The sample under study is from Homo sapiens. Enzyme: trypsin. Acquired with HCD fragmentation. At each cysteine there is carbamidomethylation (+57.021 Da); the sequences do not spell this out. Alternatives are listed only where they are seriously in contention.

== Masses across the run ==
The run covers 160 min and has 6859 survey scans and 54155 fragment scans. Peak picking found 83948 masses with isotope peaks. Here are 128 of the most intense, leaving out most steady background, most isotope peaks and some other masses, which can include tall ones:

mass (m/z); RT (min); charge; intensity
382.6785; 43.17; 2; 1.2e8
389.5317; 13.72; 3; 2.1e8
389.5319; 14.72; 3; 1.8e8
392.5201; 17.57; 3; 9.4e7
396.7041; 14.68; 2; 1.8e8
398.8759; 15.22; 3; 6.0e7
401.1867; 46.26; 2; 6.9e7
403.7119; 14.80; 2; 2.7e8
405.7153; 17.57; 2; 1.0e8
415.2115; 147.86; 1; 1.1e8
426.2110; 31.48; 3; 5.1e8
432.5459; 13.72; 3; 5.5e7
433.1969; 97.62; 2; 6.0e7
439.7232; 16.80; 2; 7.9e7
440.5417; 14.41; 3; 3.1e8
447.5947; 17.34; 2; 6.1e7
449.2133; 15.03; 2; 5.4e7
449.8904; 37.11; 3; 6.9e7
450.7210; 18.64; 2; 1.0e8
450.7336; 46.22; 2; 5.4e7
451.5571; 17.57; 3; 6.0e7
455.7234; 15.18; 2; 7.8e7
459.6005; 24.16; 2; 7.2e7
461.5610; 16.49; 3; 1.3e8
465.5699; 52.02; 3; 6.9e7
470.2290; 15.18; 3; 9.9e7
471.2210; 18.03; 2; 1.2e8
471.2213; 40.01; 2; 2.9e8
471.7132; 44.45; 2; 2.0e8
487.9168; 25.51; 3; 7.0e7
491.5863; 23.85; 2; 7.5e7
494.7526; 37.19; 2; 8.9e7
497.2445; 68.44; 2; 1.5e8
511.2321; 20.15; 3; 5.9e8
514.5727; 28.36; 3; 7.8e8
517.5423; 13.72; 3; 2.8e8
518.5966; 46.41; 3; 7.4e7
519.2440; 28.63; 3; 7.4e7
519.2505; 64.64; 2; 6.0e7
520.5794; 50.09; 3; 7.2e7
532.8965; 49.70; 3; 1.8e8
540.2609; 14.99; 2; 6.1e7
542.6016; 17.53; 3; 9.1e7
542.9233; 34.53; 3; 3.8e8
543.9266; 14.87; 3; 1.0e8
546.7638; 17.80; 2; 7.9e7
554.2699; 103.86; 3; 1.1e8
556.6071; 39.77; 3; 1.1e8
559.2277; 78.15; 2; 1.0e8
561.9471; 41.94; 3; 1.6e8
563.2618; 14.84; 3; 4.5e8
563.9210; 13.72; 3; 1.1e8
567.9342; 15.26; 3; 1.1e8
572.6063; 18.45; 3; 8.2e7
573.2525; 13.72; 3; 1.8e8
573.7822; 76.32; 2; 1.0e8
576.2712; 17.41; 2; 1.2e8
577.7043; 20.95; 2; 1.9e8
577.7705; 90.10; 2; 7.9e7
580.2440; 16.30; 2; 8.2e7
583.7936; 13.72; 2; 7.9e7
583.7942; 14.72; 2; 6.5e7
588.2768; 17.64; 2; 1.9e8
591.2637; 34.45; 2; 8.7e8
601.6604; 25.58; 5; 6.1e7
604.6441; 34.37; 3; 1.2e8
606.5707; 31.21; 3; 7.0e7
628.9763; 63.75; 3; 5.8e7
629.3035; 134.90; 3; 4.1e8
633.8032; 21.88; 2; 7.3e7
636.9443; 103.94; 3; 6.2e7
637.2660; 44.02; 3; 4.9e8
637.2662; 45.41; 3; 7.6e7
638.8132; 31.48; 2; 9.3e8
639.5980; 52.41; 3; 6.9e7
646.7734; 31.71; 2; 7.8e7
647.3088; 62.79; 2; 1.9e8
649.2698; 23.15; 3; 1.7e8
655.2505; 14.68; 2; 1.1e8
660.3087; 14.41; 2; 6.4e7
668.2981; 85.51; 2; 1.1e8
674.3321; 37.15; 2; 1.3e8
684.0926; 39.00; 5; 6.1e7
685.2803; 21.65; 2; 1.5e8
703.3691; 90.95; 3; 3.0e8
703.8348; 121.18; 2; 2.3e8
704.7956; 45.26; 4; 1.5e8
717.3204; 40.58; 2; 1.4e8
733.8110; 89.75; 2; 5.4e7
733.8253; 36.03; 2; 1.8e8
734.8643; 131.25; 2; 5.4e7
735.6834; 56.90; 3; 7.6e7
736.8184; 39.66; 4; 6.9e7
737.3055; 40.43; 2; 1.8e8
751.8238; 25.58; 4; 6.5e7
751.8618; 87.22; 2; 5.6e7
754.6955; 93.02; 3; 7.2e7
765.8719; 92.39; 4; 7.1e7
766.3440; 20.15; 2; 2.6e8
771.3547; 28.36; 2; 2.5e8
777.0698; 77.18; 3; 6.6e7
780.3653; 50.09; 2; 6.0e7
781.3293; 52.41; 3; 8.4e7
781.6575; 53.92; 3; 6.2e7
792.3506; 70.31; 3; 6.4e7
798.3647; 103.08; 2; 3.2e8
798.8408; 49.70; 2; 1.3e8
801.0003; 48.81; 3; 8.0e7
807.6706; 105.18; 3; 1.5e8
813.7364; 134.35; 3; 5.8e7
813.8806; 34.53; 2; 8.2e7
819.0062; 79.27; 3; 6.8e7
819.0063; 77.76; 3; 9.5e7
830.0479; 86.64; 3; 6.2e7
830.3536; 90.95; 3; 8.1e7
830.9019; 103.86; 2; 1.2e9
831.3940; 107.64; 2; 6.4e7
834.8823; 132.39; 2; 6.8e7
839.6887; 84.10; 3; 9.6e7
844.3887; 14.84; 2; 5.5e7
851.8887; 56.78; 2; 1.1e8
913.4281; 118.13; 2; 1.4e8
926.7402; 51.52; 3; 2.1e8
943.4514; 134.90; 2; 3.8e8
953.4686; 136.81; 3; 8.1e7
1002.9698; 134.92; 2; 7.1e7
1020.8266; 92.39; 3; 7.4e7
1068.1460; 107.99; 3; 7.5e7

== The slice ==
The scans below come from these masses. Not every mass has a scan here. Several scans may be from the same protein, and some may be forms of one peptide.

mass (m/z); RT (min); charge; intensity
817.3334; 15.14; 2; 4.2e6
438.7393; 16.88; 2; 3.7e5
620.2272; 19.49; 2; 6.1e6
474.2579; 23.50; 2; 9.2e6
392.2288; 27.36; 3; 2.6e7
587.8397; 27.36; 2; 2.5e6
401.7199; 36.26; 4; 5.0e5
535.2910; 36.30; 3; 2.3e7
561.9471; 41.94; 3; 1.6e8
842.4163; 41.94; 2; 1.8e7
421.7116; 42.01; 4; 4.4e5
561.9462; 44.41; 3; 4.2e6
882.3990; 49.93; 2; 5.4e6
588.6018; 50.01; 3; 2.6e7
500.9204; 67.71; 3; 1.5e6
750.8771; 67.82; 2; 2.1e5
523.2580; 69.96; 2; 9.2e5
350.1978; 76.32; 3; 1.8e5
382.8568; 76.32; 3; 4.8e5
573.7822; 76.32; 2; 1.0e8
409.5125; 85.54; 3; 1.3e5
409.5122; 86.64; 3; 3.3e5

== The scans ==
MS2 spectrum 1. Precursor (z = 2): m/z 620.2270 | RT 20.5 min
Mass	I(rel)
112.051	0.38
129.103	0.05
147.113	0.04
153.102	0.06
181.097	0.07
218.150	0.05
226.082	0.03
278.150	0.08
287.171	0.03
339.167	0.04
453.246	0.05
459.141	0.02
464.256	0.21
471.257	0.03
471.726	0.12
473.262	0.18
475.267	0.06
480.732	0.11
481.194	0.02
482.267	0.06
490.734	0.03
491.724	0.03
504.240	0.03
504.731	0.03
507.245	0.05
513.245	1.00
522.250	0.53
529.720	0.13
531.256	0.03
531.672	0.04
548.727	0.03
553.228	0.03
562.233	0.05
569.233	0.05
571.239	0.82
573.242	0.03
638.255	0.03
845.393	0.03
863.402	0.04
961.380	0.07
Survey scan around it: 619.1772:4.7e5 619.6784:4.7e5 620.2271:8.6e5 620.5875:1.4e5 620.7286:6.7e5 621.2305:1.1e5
What each peak is: 571.239 (p-H3PO4²⁺); 529.720 (y9²⁺); 480.732 (y9-H3PO4²⁺); 278.150 (b3-H3PO4); 181.097 (b2-H3PO4); 961.380 (y8); 569.233 (y5); 129.103 (y1-H2O); 218.150 (y2); 147.113 (y1); 863.402 (y8-H3PO4); 471.257 (y5-H3PO4); 287.171 (y3-H3PO4); 573.242 (b5-H3PO4); 638.255 (y6-H3PO4); 481.194 (y8²⁺)
Possible peptides:
1. T[Phospho]PPKS[Phospho]PSS[Phospho]AK: likely, 80%
2. T[Phospho]PPKS[Phospho]PS[Phospho]SAK: unlikely, 15%
Localization is not certain.
Protein: Microtubule-associated protein tau (MAPT, P10636)

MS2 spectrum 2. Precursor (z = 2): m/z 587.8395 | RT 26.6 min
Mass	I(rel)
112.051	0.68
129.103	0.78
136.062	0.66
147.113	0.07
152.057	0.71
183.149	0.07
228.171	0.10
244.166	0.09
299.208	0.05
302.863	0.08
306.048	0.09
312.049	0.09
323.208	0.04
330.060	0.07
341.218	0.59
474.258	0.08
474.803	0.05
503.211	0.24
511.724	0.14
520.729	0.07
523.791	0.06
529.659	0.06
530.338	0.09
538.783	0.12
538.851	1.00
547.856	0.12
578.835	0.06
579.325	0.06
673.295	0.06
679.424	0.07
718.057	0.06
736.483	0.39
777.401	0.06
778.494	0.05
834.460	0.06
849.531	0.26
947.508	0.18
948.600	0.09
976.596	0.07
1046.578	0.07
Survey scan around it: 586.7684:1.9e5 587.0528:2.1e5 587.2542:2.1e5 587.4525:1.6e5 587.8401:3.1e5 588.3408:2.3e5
What each peak is: 538.851 (p-H3PO4²⁺); 129.103 (y1-H2O); 341.218 (y3); 736.483 (b7-H3PO4); 849.531 (y8-H3PO4); 947.508 (y8); 228.171 (b2); 948.600 (y9-H3PO4); 244.166 (y2); 474.258 (y8²⁺); 147.113 (y1); 1046.578 (y9); 679.424 (y6-H3PO4); 523.791 (y9²⁺); 834.460 (b7); 578.835 (p-H2O²⁺); 777.401 (y6); 579.325 (p-NH3²⁺); 474.803 (y9-H3PO4²⁺); 299.208 (b3); 778.494 (y7-H3PO4); 323.208 (y3-H2O)
Possible peptides:
1. KVAVVRT[Phospho]PPK: confident, 99%
Protein: Microtubule-associated protein tau (MAPT, P10636)

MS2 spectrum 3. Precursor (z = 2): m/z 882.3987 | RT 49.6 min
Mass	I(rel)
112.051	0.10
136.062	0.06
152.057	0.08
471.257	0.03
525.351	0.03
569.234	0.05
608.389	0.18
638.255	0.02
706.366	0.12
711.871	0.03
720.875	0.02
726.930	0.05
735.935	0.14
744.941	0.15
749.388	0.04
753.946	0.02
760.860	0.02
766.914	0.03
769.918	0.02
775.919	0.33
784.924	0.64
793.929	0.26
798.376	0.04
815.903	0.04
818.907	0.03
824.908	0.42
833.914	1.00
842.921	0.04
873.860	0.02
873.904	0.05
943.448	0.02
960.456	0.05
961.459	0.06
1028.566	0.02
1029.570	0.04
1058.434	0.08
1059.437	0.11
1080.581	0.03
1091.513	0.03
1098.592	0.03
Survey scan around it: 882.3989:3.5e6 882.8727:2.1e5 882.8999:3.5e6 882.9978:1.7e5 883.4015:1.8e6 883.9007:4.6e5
What each peak is: 608.389 (b6-H3PO4); 706.366 (b6); 1058.434 (y9); 569.234 (y5); 960.456 (y9-H3PO4); 471.257 (y5-H3PO4); 525.351 (b5); 638.255 (y6-H3PO4); 1028.566 (b9)
Possible peptides:
1. VAVVRT[Phospho]PPKS[Phospho]PSS[Phospho]AK: possible, 55%
2. VAVVRT[Phospho]PPKS[Phospho]PS[Phospho]SAK: unlikely, 30%
Localization is not certain.
Protein: Microtubule-associated protein tau (MAPT, P10636)

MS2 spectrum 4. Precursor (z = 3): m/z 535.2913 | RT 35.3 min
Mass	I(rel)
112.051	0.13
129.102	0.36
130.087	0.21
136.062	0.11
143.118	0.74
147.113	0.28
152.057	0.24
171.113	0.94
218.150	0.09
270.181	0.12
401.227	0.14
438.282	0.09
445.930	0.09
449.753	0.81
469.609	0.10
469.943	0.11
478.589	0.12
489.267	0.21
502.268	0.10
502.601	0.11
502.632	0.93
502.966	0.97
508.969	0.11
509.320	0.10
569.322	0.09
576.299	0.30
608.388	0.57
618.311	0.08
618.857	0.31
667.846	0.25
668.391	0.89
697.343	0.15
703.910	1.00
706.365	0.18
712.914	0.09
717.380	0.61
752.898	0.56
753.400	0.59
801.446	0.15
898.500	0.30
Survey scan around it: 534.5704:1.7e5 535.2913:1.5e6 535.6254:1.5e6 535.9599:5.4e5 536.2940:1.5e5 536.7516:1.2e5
What each peak is: 703.910 (y14-H3PO4²⁺); 502.966 (p-H3PO4³⁺ isotope); 171.113 (b2); 502.632 (p-H3PO4³⁺); 668.391 (y13-H3PO4²⁺); 449.753 (y9²⁺); 143.118 (a2); 717.380 (y13²⁺); 753.400 (y14²⁺ isotope); 608.388 (b6-H3PO4); 752.898 (y14²⁺); 129.102 (y1-H2O); 618.857 (y12-H3PO4²⁺); 576.299 (y6); 898.500 (y9); 147.113 (y1); 667.846 (y12²⁺); 130.087 (y1-NH3); 489.267 (y5); 706.365 (b6); 801.446 (y8); 401.227 (y8²⁺); 270.181 (b3); 478.589 (y13³⁺); 502.601 (y14³⁺ isotope); 502.268 (y14³⁺); 218.150 (y2); 569.322 (y11-H3PO4²⁺); 618.311 (y11²⁺)
Possible peptides:
1. VAVVRT[Phospho]PPKSPSSAK: confident, 99%
Protein: Microtubule-associated protein tau (MAPT, P10636)

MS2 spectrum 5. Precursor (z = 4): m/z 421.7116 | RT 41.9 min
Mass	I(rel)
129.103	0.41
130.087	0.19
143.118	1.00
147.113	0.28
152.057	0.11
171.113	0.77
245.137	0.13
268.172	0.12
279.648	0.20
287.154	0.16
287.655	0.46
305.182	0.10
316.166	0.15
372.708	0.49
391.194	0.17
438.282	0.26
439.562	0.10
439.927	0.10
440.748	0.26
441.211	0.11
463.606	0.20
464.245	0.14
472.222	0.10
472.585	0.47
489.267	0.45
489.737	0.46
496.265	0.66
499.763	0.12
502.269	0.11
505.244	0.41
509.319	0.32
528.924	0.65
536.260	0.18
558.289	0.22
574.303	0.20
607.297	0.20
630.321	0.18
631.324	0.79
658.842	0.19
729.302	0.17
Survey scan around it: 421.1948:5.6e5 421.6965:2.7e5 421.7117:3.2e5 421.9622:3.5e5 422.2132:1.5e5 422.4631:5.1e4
Relative to scan 4, this peptide measures about 79.97 Da heavier. Shared peaks include that scan's b2, y1 and y5. Shifted by that mass, divided by the ion's charge: scan 4's y8²⁺ to 441.211, y9²⁺ to 489.737, y13³⁺ to 505.244, y14³⁺ to 528.924.
What each peak is: 143.118 (a2); 171.113 (b2); 528.924 (y14³⁺); 489.737 (y9²⁺); 489.267 (y5); 505.244 (y13³⁺); 129.103 (y1-H2O); 147.113 (y1); 440.748 (y9-H3PO4²⁺); 558.289 (y6-H3PO4); 279.648 (y6-H3PO4²⁺); 130.087 (y1-NH3); 658.842 (y12-H3PO4²⁺); 536.260 (internal VVRT[Phospho]); 245.137 (y5²⁺); 441.211 (y8²⁺); 305.182 (y3); 472.222 (y12³⁺)
Possible peptides:
1. VAVVRT[Phospho]PPKS[Phospho]PSSAK: confident, 99%
Protein: Microtubule-associated protein tau (MAPT, P10636)

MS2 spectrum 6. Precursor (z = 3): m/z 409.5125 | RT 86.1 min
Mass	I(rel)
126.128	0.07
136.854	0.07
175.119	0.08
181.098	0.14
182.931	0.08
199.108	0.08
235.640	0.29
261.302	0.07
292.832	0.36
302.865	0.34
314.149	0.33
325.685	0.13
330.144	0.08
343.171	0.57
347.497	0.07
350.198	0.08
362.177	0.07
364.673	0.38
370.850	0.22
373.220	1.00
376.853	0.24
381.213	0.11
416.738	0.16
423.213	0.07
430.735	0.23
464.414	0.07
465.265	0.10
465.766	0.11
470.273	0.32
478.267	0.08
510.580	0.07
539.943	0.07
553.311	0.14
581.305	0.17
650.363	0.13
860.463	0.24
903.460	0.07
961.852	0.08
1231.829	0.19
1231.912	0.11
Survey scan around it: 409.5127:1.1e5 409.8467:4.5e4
What each peak is: 373.220 (y3); 470.273 (y4); 235.640 (y4²⁺); 376.853 (p-H3PO4³⁺); 181.098 (b2-H3PO4); 553.311 (y5-H3PO4); 325.685 (y6-H3PO4²⁺); 650.363 (y6-H3PO4); 381.213 (b4-H3PO4); 175.119 (y1); 478.267 (b5-H3PO4)
Possible peptides:
1. T[Phospho]PSLPT[Phospho]PPTR: possible, 60%
2. TPS[Phospho]LPT[Phospho]PPTR: unlikely, 35%
Localization is not certain.
Protein: Microtubule-associated protein tau (MAPT, P10636)

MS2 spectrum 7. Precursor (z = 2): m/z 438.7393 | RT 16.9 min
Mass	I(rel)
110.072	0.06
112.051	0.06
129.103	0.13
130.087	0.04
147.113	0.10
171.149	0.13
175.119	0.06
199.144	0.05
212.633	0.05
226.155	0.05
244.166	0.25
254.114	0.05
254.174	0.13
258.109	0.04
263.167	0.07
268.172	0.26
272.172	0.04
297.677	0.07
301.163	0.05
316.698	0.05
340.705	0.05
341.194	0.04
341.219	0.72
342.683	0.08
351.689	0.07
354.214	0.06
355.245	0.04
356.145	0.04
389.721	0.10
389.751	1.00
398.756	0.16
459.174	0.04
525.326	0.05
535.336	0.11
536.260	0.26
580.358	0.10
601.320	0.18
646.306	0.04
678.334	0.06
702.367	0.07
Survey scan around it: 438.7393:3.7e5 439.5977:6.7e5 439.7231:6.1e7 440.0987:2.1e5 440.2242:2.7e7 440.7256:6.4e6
Relative to scan 2, this peptide measures about 298.20 Da lighter. Recurring here: that scan's y1, y2 and y3. Shifted by that mass: scan 2's b7 to 536.260 (b4 here).
What each peak is: 389.751 (p-H3PO4²⁺); 341.219 (y3); 536.260 (b4); 268.172 (b5-H3PO4²⁺); 244.166 (y2); 171.149 (a2); 129.103 (y1-H2O); 535.336 (b5-H3PO4); 147.113 (y1); 580.358 (y5-H3PO4); 678.334 (y5); 199.144 (b2); 212.633 (y4-H3PO4²⁺); 226.155 (y2-H2O); 316.698 (b6-H3PO4²⁺); 130.087 (y1-NH3); 355.245 (b3)
Possible peptides:
1. VVRT[Phospho]PPK: confident, 98%
Protein: Microtubule-associated protein tau (MAPT, P10636)

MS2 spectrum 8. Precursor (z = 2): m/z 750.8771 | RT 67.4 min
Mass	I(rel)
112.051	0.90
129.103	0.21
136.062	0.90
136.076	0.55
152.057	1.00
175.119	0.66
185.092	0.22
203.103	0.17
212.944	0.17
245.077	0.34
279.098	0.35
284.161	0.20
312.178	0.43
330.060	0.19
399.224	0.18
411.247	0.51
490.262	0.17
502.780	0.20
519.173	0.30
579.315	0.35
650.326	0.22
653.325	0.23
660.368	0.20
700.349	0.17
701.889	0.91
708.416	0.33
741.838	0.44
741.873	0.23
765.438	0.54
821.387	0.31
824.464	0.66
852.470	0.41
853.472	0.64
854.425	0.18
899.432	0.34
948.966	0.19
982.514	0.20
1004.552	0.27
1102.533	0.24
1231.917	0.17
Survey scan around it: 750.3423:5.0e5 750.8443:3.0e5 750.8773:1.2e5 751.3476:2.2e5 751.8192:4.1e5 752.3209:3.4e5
What each peak is: 701.889 (p-H3PO4²⁺); 824.464 (y7); 579.315 (b6-H3PO4); 1004.552 (y9-H3PO4); 1102.533 (y9); 741.873 (p-H2O²⁺); 129.103 (y1-H2O); 502.780 (y9-H3PO4²⁺); 399.224 (b4); 700.349 (y12²⁺)
Possible peptides:
1. TPSLPT[Phospho]PPTREPK: probable, 85%
Protein: Microtubule-associated protein tau (MAPT, P10636)

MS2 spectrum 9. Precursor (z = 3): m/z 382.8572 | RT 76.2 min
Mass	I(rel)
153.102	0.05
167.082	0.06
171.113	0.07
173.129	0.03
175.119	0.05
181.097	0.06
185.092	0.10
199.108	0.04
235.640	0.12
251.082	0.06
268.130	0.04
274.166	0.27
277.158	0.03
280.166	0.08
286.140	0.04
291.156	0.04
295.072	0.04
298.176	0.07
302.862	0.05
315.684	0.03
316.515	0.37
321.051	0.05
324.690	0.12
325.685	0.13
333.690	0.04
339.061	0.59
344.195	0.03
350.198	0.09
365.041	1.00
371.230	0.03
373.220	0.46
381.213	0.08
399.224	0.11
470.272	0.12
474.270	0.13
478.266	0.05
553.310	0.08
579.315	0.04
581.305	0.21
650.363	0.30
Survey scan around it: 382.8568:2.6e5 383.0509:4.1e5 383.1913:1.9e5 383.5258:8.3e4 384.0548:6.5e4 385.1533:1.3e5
What each peak is: 373.220 (y3); 650.363 (y6-H3PO4); 325.685 (y6-H3PO4²⁺); 474.270 (y9-H3PO4²⁺); 235.640 (y4²⁺); 470.272 (y4); 399.224 (b4); 350.198 (p-H3PO4³⁺); 381.213 (b4-H2O); 553.310 (y5-H3PO4); 280.166 (internal PSL-H2O); 171.113 (a2); 298.176 (internal PSL); 181.097 (b2-H2O); 175.119 (y1); 478.266 (b5-H2O); 199.108 (b2); 268.130 (b3-H2O); 286.140 (b3); 579.315 (b6-H3PO4); 277.158 (y5-H3PO4²⁺); 371.230 (a4)
Possible peptides:
1. TPSLPT[Phospho]PPTR: confident, 99%
Protein: Microtubule-associated protein tau (MAPT, P10636)

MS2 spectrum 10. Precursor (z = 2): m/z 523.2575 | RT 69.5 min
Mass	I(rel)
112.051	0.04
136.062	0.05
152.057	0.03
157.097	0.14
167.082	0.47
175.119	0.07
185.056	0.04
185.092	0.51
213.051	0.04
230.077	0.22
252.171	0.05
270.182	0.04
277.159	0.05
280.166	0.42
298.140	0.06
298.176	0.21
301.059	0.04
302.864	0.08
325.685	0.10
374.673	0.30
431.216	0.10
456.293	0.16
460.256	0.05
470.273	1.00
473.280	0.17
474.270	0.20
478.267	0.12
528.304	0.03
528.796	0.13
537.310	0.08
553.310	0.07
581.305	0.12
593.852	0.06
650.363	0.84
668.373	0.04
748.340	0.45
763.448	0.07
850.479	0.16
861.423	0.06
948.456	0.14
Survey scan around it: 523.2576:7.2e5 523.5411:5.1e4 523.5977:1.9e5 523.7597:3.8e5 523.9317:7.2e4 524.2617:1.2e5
Relative to scan 9, this peptide measures about 101.05 Da lighter. The peaks in common include that scan's y1 and y4. Moved by the same mass: that scan's b3 to 185.092 (b2 here), b4 to 298.176 (b3 here).
What each peak is: 470.273 (y4); 650.363 (y6-H3PO4); 185.092 (b2); 167.082 (b2-H2O); 748.340 (y6); 280.166 (b3-H2O); 374.673 (y6²⁺); 298.176 (b3); 474.270 (p-H3PO4²⁺); 850.479 (y8-H3PO4); 948.456 (y8); 157.097 (a2); 478.267 (b5-H3PO4); 431.216 (y7²⁺); 325.685 (y6-H3PO4²⁺); 175.119 (y1); 763.448 (y7-H3PO4); 553.310 (y5-H3PO4); 861.423 (y7); 277.159 (y5-H3PO4²⁺); 270.182 (a3)
Possible peptides:
1. PSLPT[Phospho]PPTR: confident, 99%
Protein: Microtubule-associated protein tau (MAPT, P10636)

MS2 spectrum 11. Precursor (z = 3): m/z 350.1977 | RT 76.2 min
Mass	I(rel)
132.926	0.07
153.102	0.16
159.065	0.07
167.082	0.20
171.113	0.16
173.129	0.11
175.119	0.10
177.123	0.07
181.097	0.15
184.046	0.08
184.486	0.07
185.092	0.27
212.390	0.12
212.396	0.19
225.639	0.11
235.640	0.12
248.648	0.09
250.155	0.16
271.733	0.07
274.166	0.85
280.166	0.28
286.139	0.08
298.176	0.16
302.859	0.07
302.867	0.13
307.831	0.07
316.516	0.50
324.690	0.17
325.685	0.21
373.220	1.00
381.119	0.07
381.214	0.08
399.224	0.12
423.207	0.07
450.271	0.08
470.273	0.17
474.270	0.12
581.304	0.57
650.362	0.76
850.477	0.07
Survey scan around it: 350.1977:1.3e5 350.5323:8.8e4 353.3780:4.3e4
Relative to scan 9, this peptide measures about 97.98 Da lighter. Shared peaks include scan 9's b3, b4, y1, y3, y4 and y4²⁺.
What each peak is: 373.220 (y3); 650.362 (y6); 316.516 (y9³⁺); 280.166 (internal PSL-H2O); 325.685 (y6²⁺); 470.273 (y4); 171.113 (a2); 298.176 (internal PSL); 181.097 (b2-H2O); 235.640 (y4²⁺); 474.270 (y9²⁺); 399.224 (b4); 175.119 (y1); 381.214 (b4-H2O); 286.139 (b3); 850.477 (y8)
Possible peptides:
1. TPSLPT[Dehydrated]PPTR: probable, 90%
Protein: Microtubule-associated protein tau (MAPT, P10636)

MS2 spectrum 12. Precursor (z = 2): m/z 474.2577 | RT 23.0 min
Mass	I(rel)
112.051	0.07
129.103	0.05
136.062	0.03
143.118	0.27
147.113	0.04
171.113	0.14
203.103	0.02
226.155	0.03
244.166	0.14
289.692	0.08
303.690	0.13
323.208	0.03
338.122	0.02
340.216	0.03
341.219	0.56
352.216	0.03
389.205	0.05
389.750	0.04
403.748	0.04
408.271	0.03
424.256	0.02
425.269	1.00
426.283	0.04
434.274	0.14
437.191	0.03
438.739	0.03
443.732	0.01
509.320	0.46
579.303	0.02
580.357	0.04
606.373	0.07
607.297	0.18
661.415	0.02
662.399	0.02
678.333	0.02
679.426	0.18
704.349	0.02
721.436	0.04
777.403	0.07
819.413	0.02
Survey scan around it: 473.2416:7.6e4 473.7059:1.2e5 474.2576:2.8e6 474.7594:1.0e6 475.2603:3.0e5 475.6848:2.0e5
Against scan 7, the neutral mass is about 71.04 Da heavier. The peaks in common include that scan's y1, y2, y3 and y5. Shifted by that mass: that scan's b3 to 426.283 (b4 here), b4 to 607.297 (b5 here).
What each peak is: 425.269 (p-H3PO4²⁺); 341.219 (y3); 509.320 (b5-H3PO4); 143.118 (a2); 607.297 (b5); 679.426 (y6-H3PO4); 244.166 (y2); 171.113 (b2); 303.690 (b6-H3PO4²⁺); 606.373 (b6-H3PO4); 777.403 (y6); 129.103 (y1-H2O); 389.205 (y6²⁺); 426.283 (b4); 147.113 (y1); 389.750 (y7-H3PO4²⁺); 580.357 (y5-H3PO4); 226.155 (y2-H2O); 437.191 (internal VRT[Phospho]); 323.208 (y3-H2O); 340.216 (y6-H3PO4²⁺); 438.739 (y7²⁺); 352.216 (b7-H3PO4²⁺); 408.271 (b4-H2O); 678.333 (y5); 579.303 (a5); 704.349 (b6); 424.256 (y4-H3PO4); 338.122 (internal RT[Phospho])
Possible peptides:
1. AVVRT[Phospho]PPK: confident, 99%
Protein: Microtubule-associated protein tau (MAPT, P10636)

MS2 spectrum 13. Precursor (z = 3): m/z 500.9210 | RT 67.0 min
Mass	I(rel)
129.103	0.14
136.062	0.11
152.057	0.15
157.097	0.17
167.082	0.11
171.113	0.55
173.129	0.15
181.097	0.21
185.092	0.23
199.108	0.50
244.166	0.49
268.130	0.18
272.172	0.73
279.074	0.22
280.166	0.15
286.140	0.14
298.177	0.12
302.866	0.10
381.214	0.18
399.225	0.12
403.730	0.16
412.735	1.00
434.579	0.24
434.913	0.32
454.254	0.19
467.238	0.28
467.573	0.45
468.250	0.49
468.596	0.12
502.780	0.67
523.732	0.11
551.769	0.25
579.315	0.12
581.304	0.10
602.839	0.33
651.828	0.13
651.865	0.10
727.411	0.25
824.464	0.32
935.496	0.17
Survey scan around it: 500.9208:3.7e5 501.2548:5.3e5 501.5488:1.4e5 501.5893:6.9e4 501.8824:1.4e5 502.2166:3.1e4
Against scan 9, the neutral mass is about 354.19 Da heavier. Recurring here: that scan's b2, b3 and b4. Shifted by that mass, divided by the ion's charge: scan 9's y3 to 727.411 (y6 here), y4 to 824.464 (y7 here), y4²⁺ to 412.735 (y7²⁺ here).
What each peak is: 412.735 (y7²⁺); 502.780 (y9-H3PO4²⁺); 171.113 (a2); 199.108 (b2); 244.166 (y2); 467.573 (y12³⁺ isotope); 602.839 (y11-H3PO4²⁺); 824.464 (y7); 467.238 (y12³⁺); 551.769 (y9²⁺); 727.411 (y6); 185.092 (internal PS); 279.074 (internal PT[Phospho]); 181.097 (b2-H2O); 454.254 (y8-H3PO4²⁺); 381.214 (b4-H2O); 268.130 (b3-H2O); 157.097 (internal PS-CO); 403.730 (y7-H2O²⁺); 280.166 (internal PSL-H2O); 129.103 (y1-H2O); 286.140 (b3); 651.828 (y11²⁺); 579.315 (b6-H3PO4); 298.177 (internal PSL); 399.225 (b4); 167.082 (internal PS-H2O); 581.304 (internal PPTRE)
Possible peptides:
1. TPSLPT[Phospho]PPTREPK: confident, 99%
Protein: Microtubule-associated protein tau (MAPT, P10636)

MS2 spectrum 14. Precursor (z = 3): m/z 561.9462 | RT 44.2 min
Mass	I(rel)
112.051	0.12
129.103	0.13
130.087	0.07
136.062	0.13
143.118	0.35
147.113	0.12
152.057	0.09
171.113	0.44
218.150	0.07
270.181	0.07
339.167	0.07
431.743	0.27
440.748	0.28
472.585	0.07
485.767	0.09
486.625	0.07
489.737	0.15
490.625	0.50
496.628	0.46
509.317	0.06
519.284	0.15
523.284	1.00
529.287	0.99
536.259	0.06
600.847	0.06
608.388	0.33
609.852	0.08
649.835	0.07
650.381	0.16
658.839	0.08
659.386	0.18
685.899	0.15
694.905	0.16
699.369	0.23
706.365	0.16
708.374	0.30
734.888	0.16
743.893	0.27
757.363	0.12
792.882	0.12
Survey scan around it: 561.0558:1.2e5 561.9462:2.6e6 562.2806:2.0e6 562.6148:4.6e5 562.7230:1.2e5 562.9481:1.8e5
What each peak is: 529.287 (p-H3PO4³⁺); 171.113 (b2); 143.118 (a2); 608.388 (b6-H3PO4); 708.374 (y13-H3PO4²⁺); 440.748 (y9-H3PO4²⁺); 743.893 (y14-H3PO4²⁺); 706.365 (b6); 489.737 (y9²⁺); 129.103 (y1-H2O); 147.113 (y1); 792.882 (y14²⁺); 757.363 (y13²⁺); 658.839 (y12-H3PO4²⁺); 218.150 (y2); 270.181 (b3); 130.087 (y1-NH3); 536.259 (internal VVRT[Phospho])
Possible peptides:
1. VAVVRT[Phospho]PPKS[Phospho]PSSAK: possible, 45%
2. VAVVRT[Phospho]PPKSPS[Phospho]SAK: unlikely, 25%
3. VAVVRT[Phospho]PPKSPSS[Phospho]AK: unlikely, 15%
Localization is not certain.
Protein: Microtubule-associated protein tau (MAPT, P10636)

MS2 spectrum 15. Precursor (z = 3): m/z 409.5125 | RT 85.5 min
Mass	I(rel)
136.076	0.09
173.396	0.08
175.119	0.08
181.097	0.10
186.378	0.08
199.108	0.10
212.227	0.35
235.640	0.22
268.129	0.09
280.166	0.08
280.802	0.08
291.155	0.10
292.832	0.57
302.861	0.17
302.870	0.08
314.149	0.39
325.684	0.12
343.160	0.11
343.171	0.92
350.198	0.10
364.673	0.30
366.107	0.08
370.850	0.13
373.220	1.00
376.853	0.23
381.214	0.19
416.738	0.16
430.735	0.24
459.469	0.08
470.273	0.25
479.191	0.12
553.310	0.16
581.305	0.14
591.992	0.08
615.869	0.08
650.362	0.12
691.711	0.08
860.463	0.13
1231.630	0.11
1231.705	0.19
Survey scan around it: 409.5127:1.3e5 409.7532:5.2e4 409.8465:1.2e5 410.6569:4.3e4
Relative to scan 9, this peptide measures about 79.97 Da heavier. The peaks in common include that scan's y1, y3, y4 and y4²⁺. Moved by the same mass: that scan's b3 to 366.107, b4 to 479.191.
What each peak is: 373.220 (y3); 470.273 (y4); 376.853 (p-H3PO4³⁺); 235.640 (y4²⁺); 381.214 (b4-H3PO4); 553.310 (y5-H3PO4); 479.191 (b4); 325.684 (y6-H3PO4²⁺); 650.362 (y6-H3PO4); 181.097 (b2-H3PO4); 268.129 (b3-H3PO4); 175.119 (y1); 366.107 (b3)
Possible peptides:
1. T[Phospho]PSLPT[Phospho]PPTR: possible, 55%
2. TPS[Phospho]LPT[Phospho]PPTR: possible, 40%
Localization is not certain.
Protein: Microtubule-associated protein tau (MAPT, P10636)

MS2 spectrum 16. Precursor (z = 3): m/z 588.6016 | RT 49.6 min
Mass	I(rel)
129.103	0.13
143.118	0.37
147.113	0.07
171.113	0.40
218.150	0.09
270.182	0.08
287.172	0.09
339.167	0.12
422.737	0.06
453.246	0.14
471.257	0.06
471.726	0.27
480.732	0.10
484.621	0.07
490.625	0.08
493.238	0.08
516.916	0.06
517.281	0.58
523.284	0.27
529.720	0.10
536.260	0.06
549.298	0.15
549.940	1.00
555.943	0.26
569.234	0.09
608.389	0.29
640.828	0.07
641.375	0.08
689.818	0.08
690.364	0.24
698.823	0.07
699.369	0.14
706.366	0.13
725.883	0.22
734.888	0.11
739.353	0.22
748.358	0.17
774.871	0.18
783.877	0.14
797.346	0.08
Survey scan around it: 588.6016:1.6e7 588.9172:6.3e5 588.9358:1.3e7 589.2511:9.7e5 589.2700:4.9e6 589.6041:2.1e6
Relative to scan 5, this peptide measures about 79.97 Da heavier. The peaks in common include that scan's b2 and y1. Moved by the same mass, divided by the ion's charge: that scan's y5 to 569.234, y9²⁺ to 529.720.
What each peak is: 171.113 (b2); 143.118 (a2); 608.389 (b6-H3PO4); 555.943 (p-H3PO4³⁺); 748.358 (y13-H3PO4²⁺); 549.298 (b10-H3PO4²⁺); 783.877 (y14-H3PO4²⁺); 129.103 (y1-H2O); 706.366 (b6); 529.720 (y9²⁺); 480.732 (y9-H3PO4²⁺); 287.172 (y3-H3PO4); 218.150 (y2); 569.234 (y5); 270.182 (b3); 797.346 (y13²⁺); 147.113 (y1); 698.823 (y12-H3PO4²⁺); 536.260 (internal VVRT[Phospho]); 471.257 (y5-H3PO4)
Possible peptides:
1. VAVVRT[Phospho]PPKS[Phospho]PSS[Phospho]AK: probable, 85%
2. VAVVRT[Phospho]PPKS[Phospho]PS[Phospho]SAK: unlikely, 15%
Localization is not certain.
Protein: Microtubule-associated protein tau (MAPT, P10636)

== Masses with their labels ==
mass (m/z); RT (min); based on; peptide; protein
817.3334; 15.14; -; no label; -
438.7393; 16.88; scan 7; VVRT[Phospho]PPK; MAPT
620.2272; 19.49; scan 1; T[Phospho]PPKS[Phospho]PSS[Phospho]AK (site uncertain); MAPT
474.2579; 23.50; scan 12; AVVRT[Phospho]PPK; MAPT
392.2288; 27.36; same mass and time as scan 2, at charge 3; KVAVVRT[Phospho]PPK; MAPT
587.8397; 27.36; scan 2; KVAVVRT[Phospho]PPK; MAPT
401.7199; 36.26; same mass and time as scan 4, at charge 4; VAVVRT[Phospho]PPKSPSSAK; MAPT
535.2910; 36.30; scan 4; VAVVRT[Phospho]PPKSPSSAK; MAPT
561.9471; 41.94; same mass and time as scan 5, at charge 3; VAVVRT[Phospho]PPKS[Phospho]PSSAK; MAPT
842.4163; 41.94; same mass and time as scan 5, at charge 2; VAVVRT[Phospho]PPKS[Phospho]PSSAK; MAPT
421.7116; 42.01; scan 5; VAVVRT[Phospho]PPKS[Phospho]PSSAK; MAPT
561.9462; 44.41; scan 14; VAVVRT[Phospho]PPKS[Phospho]PSSAK (site uncertain); MAPT
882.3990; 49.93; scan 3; VAVVRT[Phospho]PPKS[Phospho]PSS[Phospho]AK (site uncertain); MAPT
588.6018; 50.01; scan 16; VAVVRT[Phospho]PPKS[Phospho]PSS[Phospho]AK (site uncertain); MAPT
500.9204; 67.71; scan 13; TPSLPT[Phospho]PPTREPK; MAPT
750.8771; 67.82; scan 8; TPSLPT[Phospho]PPTREPK; MAPT
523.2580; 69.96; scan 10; PSLPT[Phospho]PPTR; MAPT
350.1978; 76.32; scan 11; TPSLPT[Dehydrated]PPTR; MAPT
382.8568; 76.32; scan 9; TPSLPT[Phospho]PPTR; MAPT
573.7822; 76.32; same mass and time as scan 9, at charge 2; TPSLPT[Phospho]PPTR; MAPT
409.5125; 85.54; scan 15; T[Phospho]PSLPT[Phospho]PPTR (site uncertain); MAPT
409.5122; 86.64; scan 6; T[Phospho]PSLPT[Phospho]PPTR (site uncertain); MAPT

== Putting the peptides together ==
- Scans 1, 2, 3, 4, 5, 6, 7, 8, 9, 10, 11, 12, 13, 14, 15 and 16: 8 peptides of Microtubule-associated protein tau (MAPT, P10636). These scans cover residues 529-557 of its 758 residues.